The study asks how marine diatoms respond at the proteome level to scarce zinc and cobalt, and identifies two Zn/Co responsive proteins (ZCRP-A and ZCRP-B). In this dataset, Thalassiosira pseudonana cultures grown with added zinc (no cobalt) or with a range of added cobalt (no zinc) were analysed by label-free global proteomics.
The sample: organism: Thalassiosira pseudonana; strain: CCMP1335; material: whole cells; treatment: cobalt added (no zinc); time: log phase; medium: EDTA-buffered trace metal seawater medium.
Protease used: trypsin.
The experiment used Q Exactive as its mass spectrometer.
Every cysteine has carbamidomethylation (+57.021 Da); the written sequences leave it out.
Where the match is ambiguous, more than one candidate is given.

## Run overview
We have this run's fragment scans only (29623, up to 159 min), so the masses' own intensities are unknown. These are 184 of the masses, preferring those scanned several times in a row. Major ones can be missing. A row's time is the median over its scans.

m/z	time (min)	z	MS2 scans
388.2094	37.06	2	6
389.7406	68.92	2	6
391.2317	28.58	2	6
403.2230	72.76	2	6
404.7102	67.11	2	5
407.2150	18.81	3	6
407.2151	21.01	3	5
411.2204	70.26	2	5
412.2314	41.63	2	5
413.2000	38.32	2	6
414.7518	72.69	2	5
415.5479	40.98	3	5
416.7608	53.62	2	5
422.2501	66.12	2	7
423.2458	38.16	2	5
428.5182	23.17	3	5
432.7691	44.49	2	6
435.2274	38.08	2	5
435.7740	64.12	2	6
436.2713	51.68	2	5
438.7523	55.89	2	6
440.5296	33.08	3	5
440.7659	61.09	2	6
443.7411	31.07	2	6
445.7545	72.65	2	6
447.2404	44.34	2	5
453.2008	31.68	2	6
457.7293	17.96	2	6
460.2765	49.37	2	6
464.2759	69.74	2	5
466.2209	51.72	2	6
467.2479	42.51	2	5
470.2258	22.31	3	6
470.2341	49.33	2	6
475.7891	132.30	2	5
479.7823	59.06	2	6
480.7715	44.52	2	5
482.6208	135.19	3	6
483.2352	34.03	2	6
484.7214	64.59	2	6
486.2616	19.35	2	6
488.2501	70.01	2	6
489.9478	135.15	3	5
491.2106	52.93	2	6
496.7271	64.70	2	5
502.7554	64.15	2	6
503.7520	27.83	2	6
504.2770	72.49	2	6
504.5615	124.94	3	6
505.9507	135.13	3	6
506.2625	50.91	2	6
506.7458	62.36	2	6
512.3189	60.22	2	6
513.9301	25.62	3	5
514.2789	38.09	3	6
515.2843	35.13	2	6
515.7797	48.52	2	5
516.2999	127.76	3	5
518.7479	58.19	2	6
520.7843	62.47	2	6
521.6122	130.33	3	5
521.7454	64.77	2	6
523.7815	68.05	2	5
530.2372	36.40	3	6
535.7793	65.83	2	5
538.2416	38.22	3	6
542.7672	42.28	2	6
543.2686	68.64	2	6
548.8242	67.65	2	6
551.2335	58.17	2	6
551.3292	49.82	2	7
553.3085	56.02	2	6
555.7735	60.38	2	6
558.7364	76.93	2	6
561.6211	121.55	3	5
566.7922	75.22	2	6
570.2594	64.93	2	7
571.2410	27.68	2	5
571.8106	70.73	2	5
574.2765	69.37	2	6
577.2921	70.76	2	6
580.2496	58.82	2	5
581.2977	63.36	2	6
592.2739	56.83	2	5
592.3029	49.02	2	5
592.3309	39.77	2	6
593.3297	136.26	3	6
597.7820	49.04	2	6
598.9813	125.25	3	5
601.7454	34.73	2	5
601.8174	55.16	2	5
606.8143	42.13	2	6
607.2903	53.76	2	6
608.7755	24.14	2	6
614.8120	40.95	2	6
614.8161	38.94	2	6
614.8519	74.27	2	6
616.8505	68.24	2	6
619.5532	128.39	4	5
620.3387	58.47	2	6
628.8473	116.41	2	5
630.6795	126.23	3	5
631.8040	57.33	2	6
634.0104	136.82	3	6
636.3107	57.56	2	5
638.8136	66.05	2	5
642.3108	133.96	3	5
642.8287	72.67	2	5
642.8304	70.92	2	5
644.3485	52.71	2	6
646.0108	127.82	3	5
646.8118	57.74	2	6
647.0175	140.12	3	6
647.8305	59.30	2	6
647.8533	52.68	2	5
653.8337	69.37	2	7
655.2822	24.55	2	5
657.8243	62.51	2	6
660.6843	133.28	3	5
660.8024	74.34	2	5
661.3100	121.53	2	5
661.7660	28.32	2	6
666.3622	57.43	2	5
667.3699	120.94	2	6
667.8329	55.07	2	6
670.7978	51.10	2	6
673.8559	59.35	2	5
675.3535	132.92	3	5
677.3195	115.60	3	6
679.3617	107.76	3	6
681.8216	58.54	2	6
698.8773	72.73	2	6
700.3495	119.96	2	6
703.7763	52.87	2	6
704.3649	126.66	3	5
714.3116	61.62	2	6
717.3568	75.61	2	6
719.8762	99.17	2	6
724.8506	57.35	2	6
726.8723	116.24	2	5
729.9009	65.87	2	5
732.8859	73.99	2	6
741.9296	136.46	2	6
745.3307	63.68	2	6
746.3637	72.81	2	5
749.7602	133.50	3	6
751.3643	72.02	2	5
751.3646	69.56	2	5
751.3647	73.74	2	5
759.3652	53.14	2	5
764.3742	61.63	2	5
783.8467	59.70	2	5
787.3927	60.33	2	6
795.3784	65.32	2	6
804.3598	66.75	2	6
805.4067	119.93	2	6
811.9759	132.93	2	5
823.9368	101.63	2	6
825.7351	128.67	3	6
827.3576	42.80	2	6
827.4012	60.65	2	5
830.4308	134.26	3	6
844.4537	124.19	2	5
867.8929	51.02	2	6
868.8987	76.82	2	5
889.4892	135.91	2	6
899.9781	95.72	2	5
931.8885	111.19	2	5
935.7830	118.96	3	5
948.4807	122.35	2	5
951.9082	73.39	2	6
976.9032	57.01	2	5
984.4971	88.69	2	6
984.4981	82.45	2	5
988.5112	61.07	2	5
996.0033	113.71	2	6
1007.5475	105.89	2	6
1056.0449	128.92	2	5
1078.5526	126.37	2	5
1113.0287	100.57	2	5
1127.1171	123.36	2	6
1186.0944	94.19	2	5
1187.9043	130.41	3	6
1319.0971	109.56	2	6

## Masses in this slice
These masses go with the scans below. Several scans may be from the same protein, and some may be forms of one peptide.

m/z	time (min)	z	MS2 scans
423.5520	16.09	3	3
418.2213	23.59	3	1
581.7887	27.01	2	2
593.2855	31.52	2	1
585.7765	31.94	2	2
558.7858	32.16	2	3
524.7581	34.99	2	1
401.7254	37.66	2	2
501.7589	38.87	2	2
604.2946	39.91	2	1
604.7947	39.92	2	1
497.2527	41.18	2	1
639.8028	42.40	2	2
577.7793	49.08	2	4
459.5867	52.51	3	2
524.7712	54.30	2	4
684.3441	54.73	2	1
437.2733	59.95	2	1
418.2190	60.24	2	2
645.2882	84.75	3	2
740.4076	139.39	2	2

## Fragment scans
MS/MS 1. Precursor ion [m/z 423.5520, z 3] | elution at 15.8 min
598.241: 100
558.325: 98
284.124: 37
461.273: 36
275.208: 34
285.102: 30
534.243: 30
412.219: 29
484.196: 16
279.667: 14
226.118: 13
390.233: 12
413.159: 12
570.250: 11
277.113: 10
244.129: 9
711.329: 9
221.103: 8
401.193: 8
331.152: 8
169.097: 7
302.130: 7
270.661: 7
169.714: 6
Fragment matches:
| m/z | ion |
|---|---|
| 275.208 | y2 |
| 390.233 | y3 |
| 461.273 | y4 |
| 558.325 | y5 |
| 279.667 | y5++ |
| 285.102 | b2 |
| 413.159 | b3 |
| 484.196 | b4 |
| 598.241 | b5 |
| 711.329 | b6 |
| 270.661 | y5-H2O++ |
| 221.103 | b2-CH4SO |
| 534.243 | b5-CH4SO |
| 570.250 | a5 |
| 169.097 | int PA |
| 244.129 | int DK |
| 284.124 | int PAD |
| 412.219 | int PADK |
Likeliest peptide: HM(+15.99)QANLPADKK (0.99)
Protein: H15 domain-containing protein (THAPSDRAFT_9992, B8CCV4, Thalassiosira pseudonana)

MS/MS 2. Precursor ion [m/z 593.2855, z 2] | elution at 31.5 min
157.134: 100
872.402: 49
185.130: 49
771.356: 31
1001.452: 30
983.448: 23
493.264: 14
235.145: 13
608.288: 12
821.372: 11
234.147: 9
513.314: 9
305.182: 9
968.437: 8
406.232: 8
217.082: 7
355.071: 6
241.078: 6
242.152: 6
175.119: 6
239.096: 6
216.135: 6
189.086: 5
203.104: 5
Fragment matches:
| m/z | ion |
|---|---|
| 234.147 | y2 |
| 305.182 | y3 |
| 406.232 | y4 |
| 493.264 | y5 |
| 608.288 | y6 |
| 771.356 | y7 |
| 872.402 | y8 |
| 1001.452 | y9 |
| 185.130 | b2 |
| 216.135 | y2-H2O |
| 983.448 | y9-H2O |
| 157.134 | a2 |
| 189.086 | int ST |
Likeliest peptide: ALETYDSTASK (0.99)
Protein: Uncharacterized protein (THAPSDRAFT_24247, B8C8T4, Thalassiosira pseudonana)

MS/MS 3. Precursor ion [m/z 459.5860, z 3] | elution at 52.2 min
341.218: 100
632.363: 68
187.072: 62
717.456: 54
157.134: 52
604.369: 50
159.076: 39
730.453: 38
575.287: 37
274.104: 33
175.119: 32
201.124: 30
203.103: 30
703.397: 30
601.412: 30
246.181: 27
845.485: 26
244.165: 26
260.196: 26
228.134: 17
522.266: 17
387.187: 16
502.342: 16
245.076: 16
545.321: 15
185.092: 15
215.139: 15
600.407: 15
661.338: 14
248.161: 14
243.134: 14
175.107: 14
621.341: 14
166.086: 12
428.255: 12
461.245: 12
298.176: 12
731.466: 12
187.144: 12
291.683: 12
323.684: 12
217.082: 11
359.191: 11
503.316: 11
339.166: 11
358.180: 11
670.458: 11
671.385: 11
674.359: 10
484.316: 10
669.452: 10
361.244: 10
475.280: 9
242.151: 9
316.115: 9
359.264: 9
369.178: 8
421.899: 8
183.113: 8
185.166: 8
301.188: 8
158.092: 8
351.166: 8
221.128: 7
Fragment matches:
| m/z | ion |
|---|---|
| 246.181 | y2 |
| 359.264 | y3 |
| 545.321 | y5 |
| 632.363 | y6 |
| 703.397 | y7 |
| 428.255 | b4 |
| 575.287 | b5 |
| 674.359 | b6 |
| 157.134 | a2 |
Likeliest peptide: ALKDM(+15.99)VASGELVK (0.99)
Protein: H15 domain-containing protein (THAPSDRAFT_9992, B8CCV4, Thalassiosira pseudonana)

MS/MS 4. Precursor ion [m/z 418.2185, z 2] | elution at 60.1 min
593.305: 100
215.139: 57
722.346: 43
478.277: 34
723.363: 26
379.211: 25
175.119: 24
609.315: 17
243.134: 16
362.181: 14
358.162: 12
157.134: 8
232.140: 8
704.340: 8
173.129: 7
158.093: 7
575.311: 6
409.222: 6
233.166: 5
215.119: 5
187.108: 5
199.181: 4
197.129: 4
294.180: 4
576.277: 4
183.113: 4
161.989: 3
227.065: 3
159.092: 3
Fragment matches:
| m/z | ion |
|---|---|
| 175.119 | y1 |
| 232.140 | y2 |
| 379.211 | y3 |
| 478.277 | y4 |
| 593.305 | y5 |
| 722.346 | y6 |
| 243.134 | b2 |
| 358.162 | b3 |
| 158.093 | y1-NH3 |
| 362.181 | y3-NH3 |
| 576.277 | y5-NH3 |
| 704.340 | y6-H2O |
| 215.139 | a2 |
Likeliest peptide: LEDVFGR (0.99)
Protein: Uncharacterized protein (THAPSDRAFT_24247, B8C8T4, Thalassiosira pseudonana)

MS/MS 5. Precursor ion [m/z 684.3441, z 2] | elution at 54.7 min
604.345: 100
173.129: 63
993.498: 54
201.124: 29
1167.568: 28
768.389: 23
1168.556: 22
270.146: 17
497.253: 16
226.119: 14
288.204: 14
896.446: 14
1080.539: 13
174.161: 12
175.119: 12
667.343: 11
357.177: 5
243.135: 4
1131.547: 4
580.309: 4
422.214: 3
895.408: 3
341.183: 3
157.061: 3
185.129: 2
Fragment matches:
| m/z | ion |
|---|---|
| 175.119 | y1 |
| 288.204 | y2 |
| 580.309 | y4 |
| 667.343 | y5 |
| 768.389 | y6 |
| 896.446 | y7 |
| 993.498 | y8 |
| 497.253 | y8++ |
| 1080.539 | y9 |
| 1167.568 | y10 |
| 201.124 | b2 |
| 270.146 | b3-H2O |
| 357.177 | b4-H2O |
| 173.129 | a2 |
| 226.119 | int PQ |
| 243.135 | int EI |
Likeliest peptide: SLSSPQTSYEIR (0.99)
Protein: SOUL heme-binding protein (THAPSDRAFT_22430, B8C0B7, Thalassiosira pseudonana)

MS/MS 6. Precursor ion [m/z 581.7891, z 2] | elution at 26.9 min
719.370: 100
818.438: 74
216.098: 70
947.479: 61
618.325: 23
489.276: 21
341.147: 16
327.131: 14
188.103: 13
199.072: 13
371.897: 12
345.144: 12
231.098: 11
Fragment matches:
| m/z | ion |
|---|---|
| 489.276 | y4 |
| 618.325 | y5 |
| 719.370 | y6 |
| 818.438 | y7 |
| 947.479 | y8 |
| 216.098 | b2 |
| 345.144 | b3 |
| 199.072 | b2-NH3 |
| 327.131 | b3-H2O |
| 188.103 | a2 |
| 231.098 | int TE |
Likeliest peptide: NTEVTETVNR (0.99)
Protein: DNA-binding protein (THAPSDRAFT_34044, B8C3X0, Thalassiosira pseudonana)

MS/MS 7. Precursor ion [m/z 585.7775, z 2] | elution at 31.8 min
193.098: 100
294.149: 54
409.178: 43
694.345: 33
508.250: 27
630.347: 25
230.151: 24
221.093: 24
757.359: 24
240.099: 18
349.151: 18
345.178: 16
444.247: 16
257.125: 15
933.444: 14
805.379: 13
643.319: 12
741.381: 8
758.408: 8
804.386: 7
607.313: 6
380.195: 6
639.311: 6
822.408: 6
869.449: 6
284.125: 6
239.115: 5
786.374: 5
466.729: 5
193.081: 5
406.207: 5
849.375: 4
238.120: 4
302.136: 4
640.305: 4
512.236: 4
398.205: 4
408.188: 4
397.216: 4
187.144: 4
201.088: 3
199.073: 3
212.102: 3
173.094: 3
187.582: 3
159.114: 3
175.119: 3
Fragment matches:
| m/z | ion |
|---|---|
| 294.149 | y2 |
| 409.178 | y3 |
| 508.250 | y4 |
| 607.313 | y5 |
| 694.345 | y6 |
| 822.408 | y7 |
| 221.093 | b2 |
| 349.151 | b3 |
| 230.151 | y2-CH4SO |
| 345.178 | y3-CH4SO |
| 444.247 | y4-CH4SO |
| 630.347 | y6-CH4SO |
| 758.408 | y7-CH4SO |
| 804.386 | y7-H2O |
| 805.379 | y7-NH3 |
| 933.444 | y8-NH3 |
| 466.729 | y8-H2O++ |
| 193.098 | a2 |
| 257.125 | int QQ |
Likeliest peptide: GYQQSVVDM(+15.99)K (0.99)
Protein: Secreted protein (THAPSDRAFT_2343, B8BU34, Thalassiosira pseudonana)

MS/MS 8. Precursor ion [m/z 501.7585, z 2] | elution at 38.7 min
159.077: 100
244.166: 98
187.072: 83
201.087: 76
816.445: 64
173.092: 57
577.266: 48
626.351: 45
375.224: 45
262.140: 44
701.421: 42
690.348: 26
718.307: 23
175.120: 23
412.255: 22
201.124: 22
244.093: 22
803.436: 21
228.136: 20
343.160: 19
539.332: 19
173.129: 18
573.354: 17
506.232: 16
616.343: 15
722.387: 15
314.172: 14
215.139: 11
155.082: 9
Fragment matches:
| m/z | ion |
|---|---|
| 262.140 | y2 |
| 375.224 | y3 |
| 573.354 | y5 |
| 701.421 | y7 |
| 816.445 | y8 |
| 187.072 | b2 |
| 159.077 | a2 |
| 228.136 | int GAV |
| 244.093 | int DGA |
| 343.160 | int DGAV |
Likeliest peptide: GEDGAVVLDK (0.99)
Protein: SOUL heme-binding protein (THAPSDRAFT_22430, B8C0B7, Thalassiosira pseudonana)

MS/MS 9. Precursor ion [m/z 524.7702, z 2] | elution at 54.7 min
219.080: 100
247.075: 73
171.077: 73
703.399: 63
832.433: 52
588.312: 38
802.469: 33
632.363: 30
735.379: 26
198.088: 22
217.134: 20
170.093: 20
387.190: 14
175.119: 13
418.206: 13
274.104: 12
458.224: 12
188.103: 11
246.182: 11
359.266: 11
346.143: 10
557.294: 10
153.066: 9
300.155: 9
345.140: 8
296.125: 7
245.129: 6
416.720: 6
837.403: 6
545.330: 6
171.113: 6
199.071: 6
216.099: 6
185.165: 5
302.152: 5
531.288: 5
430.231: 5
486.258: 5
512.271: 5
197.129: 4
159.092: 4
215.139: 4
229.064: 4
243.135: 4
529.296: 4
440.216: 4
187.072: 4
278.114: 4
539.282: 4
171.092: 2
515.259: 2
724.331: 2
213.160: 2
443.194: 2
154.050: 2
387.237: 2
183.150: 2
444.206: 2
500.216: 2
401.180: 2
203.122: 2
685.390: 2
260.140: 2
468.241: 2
Compared with scan 3, this peptide measures about 328.21 Da lighter. Shared peaks include scan 3's y2, y3, y5, y6 and y7. Moved by the same mass: that scan's b5 to 247.075 (b2 here), b6 to 346.143 (b3 here).
Fragment matches:
| m/z | ion |
|---|---|
| 246.182 | y2 |
| 359.266 | y3 |
| 545.330 | y5 |
| 632.363 | y6 |
| 703.399 | y7 |
| 802.469 | y8 |
| 247.075 | b2 |
| 346.143 | b3 |
| 685.390 | y7-H2O |
| 229.064 | b2-H2O |
| 219.080 | a2 |
| 171.113 | int VA |
| 185.165 | int LV-CO |
| 187.072 | int GE |
| 198.088 | int ASG-H2O |
| 213.160 | int LV |
| 215.139 | int EL-CO |
| 216.099 | int ASG |
| 243.135 | int EL |
| 274.104 | int SGE |
| 300.155 | int GEL |
| 302.152 | int MVA |
| 345.140 | int ASGE |
| 387.190 | int SGEL |
Likeliest peptide: DMVASGELVK (0.99)
Protein: H15 domain-containing protein (THAPSDRAFT_9992, B8CCV4, Thalassiosira pseudonana)

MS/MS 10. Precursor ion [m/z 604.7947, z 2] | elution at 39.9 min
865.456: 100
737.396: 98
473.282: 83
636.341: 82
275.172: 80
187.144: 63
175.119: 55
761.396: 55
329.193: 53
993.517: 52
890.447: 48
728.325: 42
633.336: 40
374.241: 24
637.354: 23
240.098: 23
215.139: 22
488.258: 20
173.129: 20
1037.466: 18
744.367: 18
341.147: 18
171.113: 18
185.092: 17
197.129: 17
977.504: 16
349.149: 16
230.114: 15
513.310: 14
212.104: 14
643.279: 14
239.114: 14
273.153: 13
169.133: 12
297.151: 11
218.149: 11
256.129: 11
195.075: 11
Fragment matches:
| m/z | ion |
|---|---|
| 218.149 | y2 |
| 275.172 | y3 |
| 374.241 | y4 |
| 633.336 | y6 |
| 761.396 | y7 |
| 890.447 | y8 |
| 1037.466 | y9 |
| 171.113 | b2 |
| 744.367 | y7-NH3 |
Likeliest peptide: GLM(+15.99)EQCVVGAK as its M+1 isotope (0.99)
Protein: DNA-binding protein (THAPSDRAFT_34044, B8C3X0, Thalassiosira pseudonana)

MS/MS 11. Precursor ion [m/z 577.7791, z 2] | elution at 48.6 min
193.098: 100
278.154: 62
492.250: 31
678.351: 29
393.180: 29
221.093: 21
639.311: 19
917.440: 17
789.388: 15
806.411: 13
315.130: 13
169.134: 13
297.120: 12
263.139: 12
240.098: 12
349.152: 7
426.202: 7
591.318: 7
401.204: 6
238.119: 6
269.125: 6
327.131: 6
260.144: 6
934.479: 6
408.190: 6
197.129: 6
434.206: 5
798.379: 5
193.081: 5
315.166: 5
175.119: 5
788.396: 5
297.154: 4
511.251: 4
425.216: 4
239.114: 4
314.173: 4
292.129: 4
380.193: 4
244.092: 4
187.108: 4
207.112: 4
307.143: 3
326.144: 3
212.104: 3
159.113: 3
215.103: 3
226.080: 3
Against scan 7, this peptide measures about 16.00 Da lighter. Shared peaks include scan 7's b2 and b3. Shifted by that mass: scan 7's y2 to 278.154, y3 to 393.180, y4 to 492.250, y5 to 591.318, y6 to 678.351.
Fragment matches:
| m/z | ion |
|---|---|
| 278.154 | y2 |
| 393.180 | y3 |
| 492.250 | y4 |
| 591.318 | y5 |
| 678.351 | y6 |
| 806.411 | y7 |
| 221.093 | b2 |
| 349.152 | b3 |
| 260.144 | y2-H2O |
| 788.396 | y7-H2O |
| 789.388 | y7-NH3 |
| 917.440 | y8-NH3 |
| 193.098 | a2 |
| 159.113 | int SV-CO |
| 187.108 | int SV |
| 215.103 | int VD |
| 292.129 | int YQ |
| 297.154 | int QSV-H2O |
| 314.173 | int VVD |
| 315.166 | int QSV |
| 401.204 | int SVVD |
Likeliest peptide: GYQQSVVDMK (0.99)
Protein: Secreted protein (THAPSDRAFT_2343, B8BU34, Thalassiosira pseudonana)

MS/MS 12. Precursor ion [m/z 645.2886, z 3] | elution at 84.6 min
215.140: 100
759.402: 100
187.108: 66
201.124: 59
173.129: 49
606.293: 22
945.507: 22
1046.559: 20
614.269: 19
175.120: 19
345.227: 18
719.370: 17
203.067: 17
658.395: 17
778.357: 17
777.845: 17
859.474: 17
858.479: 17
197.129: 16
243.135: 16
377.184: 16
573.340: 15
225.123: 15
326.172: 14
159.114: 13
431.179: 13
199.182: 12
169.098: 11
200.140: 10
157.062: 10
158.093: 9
Fragment matches: nothing assigned
Likeliest peptide: no confident match

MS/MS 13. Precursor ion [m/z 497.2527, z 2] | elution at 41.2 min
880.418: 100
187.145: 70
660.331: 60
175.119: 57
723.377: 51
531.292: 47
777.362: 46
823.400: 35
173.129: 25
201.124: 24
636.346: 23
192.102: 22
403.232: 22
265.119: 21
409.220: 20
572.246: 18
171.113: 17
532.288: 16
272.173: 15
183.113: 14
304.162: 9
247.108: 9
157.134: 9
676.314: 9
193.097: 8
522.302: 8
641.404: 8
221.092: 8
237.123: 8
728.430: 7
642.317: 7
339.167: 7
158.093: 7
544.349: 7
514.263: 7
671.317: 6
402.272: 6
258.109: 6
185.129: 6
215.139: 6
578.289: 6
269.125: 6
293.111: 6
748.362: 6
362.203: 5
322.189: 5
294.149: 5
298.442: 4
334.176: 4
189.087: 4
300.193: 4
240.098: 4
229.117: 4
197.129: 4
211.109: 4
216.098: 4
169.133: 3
Fragment matches:
| m/z | ion |
|---|---|
| 175.119 | y1 |
| 304.162 | y2 |
| 403.232 | y3 |
| 531.292 | y4 |
| 660.331 | y5 |
| 823.400 | y6 |
| 880.418 | y7 |
| 171.113 | b2 |
| 334.176 | b3 |
| 158.093 | y1-NH3 |
| 514.263 | y4-NH3 |
| 642.317 | y5-H2O |
| 193.097 | int GY-CO |
| 201.124 | int VE-CO |
| 211.109 | int VE-H2O |
| 221.092 | int GY |
| 229.117 | int VE |
| 240.098 | int EQ-H2O |
| 258.109 | int EQ |
Likeliest peptide: LGYEQVER (0.99)
Protein: AB hydrolase-1 domain-containing protein (THAPS_263321, B5YNZ7, Thalassiosira pseudonana)
Looks chimeric with: GSQSNLSFR [z=2] - y2 322.189, y3 409.220, y4 522.302, y5 636.346, y6 723.377

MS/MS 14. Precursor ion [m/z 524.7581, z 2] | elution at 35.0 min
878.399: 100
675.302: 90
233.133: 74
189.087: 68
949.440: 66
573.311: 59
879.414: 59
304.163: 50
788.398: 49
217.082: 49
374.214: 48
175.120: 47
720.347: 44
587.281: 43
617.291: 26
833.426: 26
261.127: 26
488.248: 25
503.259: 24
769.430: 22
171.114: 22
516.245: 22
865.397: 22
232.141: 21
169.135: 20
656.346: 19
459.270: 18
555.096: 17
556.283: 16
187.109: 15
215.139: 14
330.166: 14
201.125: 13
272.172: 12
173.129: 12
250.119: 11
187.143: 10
Fragment matches:
| m/z | ion |
|---|---|
| 175.120 | y1 |
| 503.259 | y4 |
| 788.398 | y7 |
| 261.127 | b2 |
| 374.214 | b3 |
| 675.302 | b6 |
| 233.133 | a2 |
| 516.245 | precursor-NH3++ |
Likeliest peptide: M(+15.99)LIGDEAQR (0.99)
Protein: SET domain-containing protein (THAPS_23514, B5YNA6, Thalassiosira pseudonana)
Looks chimeric with: SELM(+15.99)NNLGR [z=2] - b2 217.082, y2 232.141, b3 330.166, y4 459.270, y5 573.311, y6 720.347

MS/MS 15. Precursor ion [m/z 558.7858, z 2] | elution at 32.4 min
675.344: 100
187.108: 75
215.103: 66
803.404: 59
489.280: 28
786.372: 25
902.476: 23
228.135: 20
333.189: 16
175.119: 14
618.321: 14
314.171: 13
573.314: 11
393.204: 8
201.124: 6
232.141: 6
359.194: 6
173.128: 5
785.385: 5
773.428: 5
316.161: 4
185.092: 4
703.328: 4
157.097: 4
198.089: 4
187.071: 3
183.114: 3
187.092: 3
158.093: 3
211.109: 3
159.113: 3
Fragment matches:
| m/z | ion |
|---|---|
| 175.119 | y1 |
| 232.141 | y2 |
| 333.189 | y3 |
| 489.280 | y5 |
| 618.321 | y6 |
| 675.344 | y7 |
| 803.404 | y8 |
| 902.476 | y9 |
| 215.103 | b2 |
| 314.171 | b3 |
| 158.093 | y1-NH3 |
| 316.161 | y3-NH3 |
| 785.385 | y8-H2O |
| 786.372 | y8-NH3 |
| 393.204 | y8-H2O++ |
| 187.108 | a2 |
| 157.097 | int GV |
| 173.128 | int VT-CO |
| 183.114 | int VT-H2O |
| 187.071 | int GE |
| 201.124 | int VT |
| 228.135 | int VQ |
Likeliest peptide: DVVQGEGVTGR (0.99)
Protein: ApaG domain-containing protein (THAPSDRAFT_22763, B8C306, Thalassiosira pseudonana)

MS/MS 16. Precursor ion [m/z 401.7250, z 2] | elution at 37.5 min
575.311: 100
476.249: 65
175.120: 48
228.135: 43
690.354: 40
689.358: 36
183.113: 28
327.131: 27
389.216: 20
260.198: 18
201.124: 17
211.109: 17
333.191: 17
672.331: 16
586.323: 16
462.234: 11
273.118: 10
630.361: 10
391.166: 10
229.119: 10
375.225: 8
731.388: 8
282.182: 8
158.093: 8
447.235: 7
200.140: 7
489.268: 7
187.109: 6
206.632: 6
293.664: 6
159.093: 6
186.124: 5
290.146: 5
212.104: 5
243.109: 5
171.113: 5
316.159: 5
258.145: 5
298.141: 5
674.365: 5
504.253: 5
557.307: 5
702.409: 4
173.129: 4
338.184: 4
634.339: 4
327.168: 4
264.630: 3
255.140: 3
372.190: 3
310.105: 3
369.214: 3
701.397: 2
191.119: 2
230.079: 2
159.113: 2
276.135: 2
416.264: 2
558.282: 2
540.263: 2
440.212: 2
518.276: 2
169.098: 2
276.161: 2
Fragment matches:
| m/z | ion |
|---|---|
| 175.120 | y1 |
| 290.146 | y2 |
| 389.216 | y3 |
| 476.249 | y4 |
| 575.311 | y5 |
| 689.358 | y6 |
| 228.135 | b2 |
| 158.093 | y1-NH3 |
| 273.118 | y2-NH3 |
| 372.190 | y3-NH3 |
| 557.307 | y5-H2O |
| 672.331 | y6-NH3 |
| 211.109 | b2-NH3 |
| 200.140 | a2 |
| 159.113 | int VS-CO |
| 169.098 | int VS-H2O |
| 187.109 | int VS |
Likeliest peptide: LNVSVDR (0.99)
Protein: Enoyl reductase (ER) domain-containing protein (THAPSDRAFT_32955, B8BXD9, Thalassiosira pseudonana)

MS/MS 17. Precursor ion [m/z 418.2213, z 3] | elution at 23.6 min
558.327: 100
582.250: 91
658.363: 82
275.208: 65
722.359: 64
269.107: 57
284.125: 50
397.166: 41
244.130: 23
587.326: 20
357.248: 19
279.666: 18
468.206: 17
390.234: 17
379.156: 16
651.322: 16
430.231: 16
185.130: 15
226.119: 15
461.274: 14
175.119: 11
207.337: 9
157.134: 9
Against scan 1, the neutral mass is about 15.99 Da lighter. Recurring here: scan 1's y2, y3, y4, y5 and y5++. Moved by the same mass: scan 1's b2 to 269.107, b3 to 397.166, b4 to 468.206, b5 to 582.250.
Fragment matches:
| m/z | ion |
|---|---|
| 275.208 | y2 |
| 390.234 | y3 |
| 461.274 | y4 |
| 558.327 | y5 |
| 279.666 | y5++ |
| 269.107 | b2 |
| 397.166 | b3 |
| 468.206 | b4 |
| 582.250 | b5 |
| 379.156 | b3-H2O |
| 244.130 | int DK |
| 284.125 | int PAD |
Likeliest peptide: HMQANLPADKK (0.99)
Protein: H15 domain-containing protein (THAPSDRAFT_9992, B8CCV4, Thalassiosira pseudonana)

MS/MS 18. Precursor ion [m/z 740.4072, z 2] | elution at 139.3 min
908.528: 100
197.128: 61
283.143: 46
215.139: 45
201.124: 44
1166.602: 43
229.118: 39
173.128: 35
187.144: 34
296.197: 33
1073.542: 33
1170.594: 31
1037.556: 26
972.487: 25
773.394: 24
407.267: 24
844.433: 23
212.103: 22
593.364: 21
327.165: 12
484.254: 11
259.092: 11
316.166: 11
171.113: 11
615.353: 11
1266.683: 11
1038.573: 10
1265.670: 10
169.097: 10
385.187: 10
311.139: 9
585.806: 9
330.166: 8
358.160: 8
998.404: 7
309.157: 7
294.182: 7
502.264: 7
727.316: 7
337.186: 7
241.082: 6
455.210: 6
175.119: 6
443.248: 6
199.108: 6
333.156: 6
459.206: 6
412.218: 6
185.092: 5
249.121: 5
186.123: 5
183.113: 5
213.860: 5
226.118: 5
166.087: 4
Fragment matches:
| m/z | ion |
|---|---|
| 294.182 | y2 |
| 407.267 | y3 |
| 593.364 | y5 |
| 908.528 | y8 |
| 1037.556 | y9 |
| 1166.602 | y10 |
| 1265.670 | y11 |
| 215.139 | b2 |
| 443.248 | b4 |
| 1073.542 | b10 |
| 197.128 | b2-H2O |
| 296.197 | b3-H2O |
| 187.144 | a2 |
| 169.097 | int PA |
| 173.128 | int TV-CO |
| 183.113 | int TV-H2O |
| 201.124 | int TV |
| 229.118 | int VE |
| 241.082 | int EE-H2O |
| 259.092 | int EE |
| 316.166 | int PAF |
| 330.166 | int TVE |
| 358.160 | int VEE |
| 455.210 | int VEEP |
| 459.206 | int TVEE |
| 502.264 | int PAFSV |
| 615.353 | int PAFSVL |
| 1266.683 | y11 13C |
Likeliest peptide: ITVEEPAFSVLFK (0.99)
Protein: SOUL heme-binding protein (THAPSDRAFT_22430, B8C0B7, Thalassiosira pseudonana)

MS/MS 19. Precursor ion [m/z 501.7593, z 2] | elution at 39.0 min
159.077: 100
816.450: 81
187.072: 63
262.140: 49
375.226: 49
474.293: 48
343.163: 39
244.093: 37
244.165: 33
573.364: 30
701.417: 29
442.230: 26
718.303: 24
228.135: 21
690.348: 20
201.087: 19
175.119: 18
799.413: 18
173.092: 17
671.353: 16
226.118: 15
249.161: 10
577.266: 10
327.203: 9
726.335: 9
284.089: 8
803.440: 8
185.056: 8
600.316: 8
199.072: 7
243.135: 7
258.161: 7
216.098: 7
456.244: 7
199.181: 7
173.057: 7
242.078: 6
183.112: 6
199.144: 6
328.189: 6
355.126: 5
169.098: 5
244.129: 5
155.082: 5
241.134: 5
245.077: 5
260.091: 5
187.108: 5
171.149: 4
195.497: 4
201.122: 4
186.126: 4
The same precursor as scan 8 and at about the same time. Shared peaks include scan 8's b2, y2, y3, y5, y7 and y8.
Fragment matches:
| m/z | ion |
|---|---|
| 262.140 | y2 |
| 375.226 | y3 |
| 474.293 | y4 |
| 573.364 | y5 |
| 701.417 | y7 |
| 816.450 | y8 |
| 187.072 | b2 |
| 244.129 | y2-H2O |
| 799.413 | y8-NH3 |
| 284.089 | b3-H2O |
| 159.077 | a2 |
| 171.149 | int VV-CO |
| 173.057 | int DG |
| 199.144 | int VV |
| 228.135 | int GAV |
| 244.093 | int DGA |
| 245.077 | int ED |
| 327.203 | int GAVV |
| 328.189 | int VLD |
| 343.163 | int DGAV |
Likeliest peptide: GEDGAVVLDK (0.99)
Protein: SOUL heme-binding protein (THAPSDRAFT_22430, B8C0B7, Thalassiosira pseudonana)

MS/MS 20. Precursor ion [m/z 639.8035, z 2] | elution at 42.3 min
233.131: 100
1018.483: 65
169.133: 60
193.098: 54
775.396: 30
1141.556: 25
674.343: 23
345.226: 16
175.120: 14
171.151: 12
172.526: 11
Fragment matches:
| m/z | ion |
|---|---|
| 175.120 | y1 |
| 345.226 | y3 |
| 674.343 | y6 |
| 775.396 | y7 |
| 1018.483 | y9 |
| 233.131 | a2 |
Likeliest peptide: M(+15.99)IDQTEAELGR (0.99)
Protein: ApaG domain-containing protein (THAPSDRAFT_22763, B8C306, Thalassiosira pseudonana)

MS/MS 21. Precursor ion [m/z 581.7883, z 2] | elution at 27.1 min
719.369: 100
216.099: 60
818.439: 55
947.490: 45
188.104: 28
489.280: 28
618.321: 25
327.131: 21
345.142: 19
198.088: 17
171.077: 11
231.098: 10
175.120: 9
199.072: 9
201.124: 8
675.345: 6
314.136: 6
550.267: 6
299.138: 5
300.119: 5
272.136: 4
The same precursor as scan 6 and at about the same time. Shared peaks include scan 6's b2, b3, y4, y5, y6, y7 and y8.
Fragment matches:
| m/z | ion |
|---|---|
| 175.120 | y1 |
| 489.280 | y4 |
| 618.321 | y5 |
| 719.369 | y6 |
| 818.439 | y7 |
| 947.490 | y8 |
| 216.099 | b2 |
| 345.142 | b3 |
| 272.136 | y2-NH3 |
| 198.088 | b2-H2O |
| 199.072 | b2-NH3 |
| 327.131 | b3-H2O |
| 188.104 | a2 |
| 201.124 | int VT |
| 231.098 | int TE |
Likeliest peptide: NTEVTETVNR (0.99)
Protein: DNA-binding protein (THAPSDRAFT_34044, B8C3X0, Thalassiosira pseudonana)

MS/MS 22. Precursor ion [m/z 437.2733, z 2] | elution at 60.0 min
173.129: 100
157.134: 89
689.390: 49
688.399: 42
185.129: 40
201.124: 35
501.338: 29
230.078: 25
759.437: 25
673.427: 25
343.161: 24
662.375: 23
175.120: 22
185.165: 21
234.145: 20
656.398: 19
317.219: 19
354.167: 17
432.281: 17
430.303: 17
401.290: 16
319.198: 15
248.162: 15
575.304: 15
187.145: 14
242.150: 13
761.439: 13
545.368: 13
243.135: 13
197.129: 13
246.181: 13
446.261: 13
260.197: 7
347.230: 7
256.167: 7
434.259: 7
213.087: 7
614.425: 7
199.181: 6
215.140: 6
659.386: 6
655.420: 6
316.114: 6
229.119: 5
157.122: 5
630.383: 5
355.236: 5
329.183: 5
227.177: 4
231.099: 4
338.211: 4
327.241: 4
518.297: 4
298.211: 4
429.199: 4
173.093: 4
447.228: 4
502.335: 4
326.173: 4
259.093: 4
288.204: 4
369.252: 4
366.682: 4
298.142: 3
Fragment matches:
| m/z | ion |
|---|---|
| 248.162 | y2 |
| 319.198 | y3 |
| 432.281 | y4 |
| 545.368 | y5 |
| 673.427 | y6 |
| 201.124 | b2 |
| 329.183 | b3 |
| 655.420 | y6-H2O |
| 656.398 | y6-NH3 |
| 173.129 | a2 |
| 298.211 | int ILA |
| 355.236 | int LQI |
Likeliest peptide: SLQILATK (0.80)
Protein: ApaG domain-containing protein (THAPSDRAFT_22763, B8C306, Thalassiosira pseudonana), if the peptide is right

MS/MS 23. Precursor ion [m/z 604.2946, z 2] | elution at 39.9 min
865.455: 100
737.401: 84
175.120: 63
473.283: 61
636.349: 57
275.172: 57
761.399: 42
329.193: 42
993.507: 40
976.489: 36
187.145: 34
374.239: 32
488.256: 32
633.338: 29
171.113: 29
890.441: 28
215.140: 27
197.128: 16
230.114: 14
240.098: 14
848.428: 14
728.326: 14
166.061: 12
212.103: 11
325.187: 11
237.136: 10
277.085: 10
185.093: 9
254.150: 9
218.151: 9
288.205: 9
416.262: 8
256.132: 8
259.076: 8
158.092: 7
Fragment matches:
| m/z | ion |
|---|---|
| 218.151 | y2 |
| 275.172 | y3 |
| 374.239 | y4 |
| 633.338 | y6 |
| 761.399 | y7 |
| 890.441 | y8 |
| 171.113 | b2 |
| 254.150 | b3-CH4SO |
Likeliest peptide: GLM(+15.99)EQCVVGAK (0.99)
Protein: DNA-binding protein (THAPSDRAFT_34044, B8C3X0, Thalassiosira pseudonana)
Looks chimeric with: LTQQTYGQIR [z=2] - y1 175.120, b2 215.140, y2 288.205, y3 416.262, y4 473.283, y5 636.349, y7 865.455, y8 993.507

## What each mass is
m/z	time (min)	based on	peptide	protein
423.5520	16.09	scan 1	HM(+15.99)QANLPADKK	H15 domain-containing protein (B8CCV4)
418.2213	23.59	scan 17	HMQANLPADKK	H15 domain-containing protein (B8CCV4)
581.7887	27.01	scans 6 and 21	NTEVTETVNR	DNA-binding protein (B8C3X0)
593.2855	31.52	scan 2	ALETYDSTASK	Uncharacterized protein (B8C8T4)
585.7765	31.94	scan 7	GYQQSVVDM(+15.99)K	Secreted protein (B8BU34)
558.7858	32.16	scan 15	DVVQGEGVTGR	ApaG domain-containing protein (B8C306)
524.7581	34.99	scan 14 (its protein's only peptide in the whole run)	M(+15.99)LIGDEAQR	SET domain-containing protein (B5YNA6) (rests on one peptide)
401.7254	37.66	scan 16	LNVSVDR	Enoyl reductase (ER) domain-containing protein (B8BXD9)
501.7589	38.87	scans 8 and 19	GEDGAVVLDK	SOUL heme-binding protein (B8C0B7)
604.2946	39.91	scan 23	GLM(+15.99)EQCVVGAK	DNA-binding protein (B8C3X0)
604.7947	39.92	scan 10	GLM(+15.99)EQCVVGAK as its M+1 isotope	DNA-binding protein (B8C3X0)
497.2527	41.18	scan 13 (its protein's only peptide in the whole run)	LGYEQVER	AB hydrolase-1 domain-containing protein (B5YNZ7) (rests on one peptide)
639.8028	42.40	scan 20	M(+15.99)IDQTEAELGR	ApaG domain-containing protein (B8C306)
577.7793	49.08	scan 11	GYQQSVVDMK	Secreted protein (B8BU34)
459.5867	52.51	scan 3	ALKDM(+15.99)VASGELVK	H15 domain-containing protein (B8CCV4)
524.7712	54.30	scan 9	DMVASGELVK	H15 domain-containing protein (B8CCV4)
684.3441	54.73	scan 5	SLSSPQTSYEIR	SOUL heme-binding protein (B8C0B7)
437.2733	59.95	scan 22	SLQILATK (uncertain)	ApaG domain-containing protein (B8C306), if the peptide is right
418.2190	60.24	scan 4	LEDVFGR	Uncharacterized protein (B8C8T4)
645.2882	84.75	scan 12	unassigned	-
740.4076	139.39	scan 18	ITVEEPAFSVLFK	SOUL heme-binding protein (B8C0B7)

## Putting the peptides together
- Scans 1, 3, 9 and 17: 3 peptides of H15 domain-containing protein (THAPSDRAFT_9992, B8CCV4, Thalassiosira pseudonana). These scans cover residues 70-80 and 89-101 of its 207 residues.
- Scans 2 and 4: 2 peptides of Uncharacterized protein (THAPSDRAFT_24247, B8C8T4, Thalassiosira pseudonana). These scans cover residues 236-242 and 366-376 of its 573 residues.
- Scans 5, 8, 18 and 19: 3 peptides of SOUL heme-binding protein (THAPSDRAFT_22430, B8C0B7, Thalassiosira pseudonana). These scans cover residues 8-20, 22-33 and 164-173 of its 216 residues.
- Scans 6, 10, 21 and 23: 2 peptides of DNA-binding protein (THAPSDRAFT_34044, B8C3X0, Thalassiosira pseudonana). These scans cover residues 27-37 and 160-169 of its 336 residues.
- Scans 15 and 20: 2 peptides of ApaG domain-containing protein (THAPSDRAFT_22763, B8C306, Thalassiosira pseudonana). These scans cover residues 272-282 and 528-538 of its 826 residues. Scan 22 may belong here too.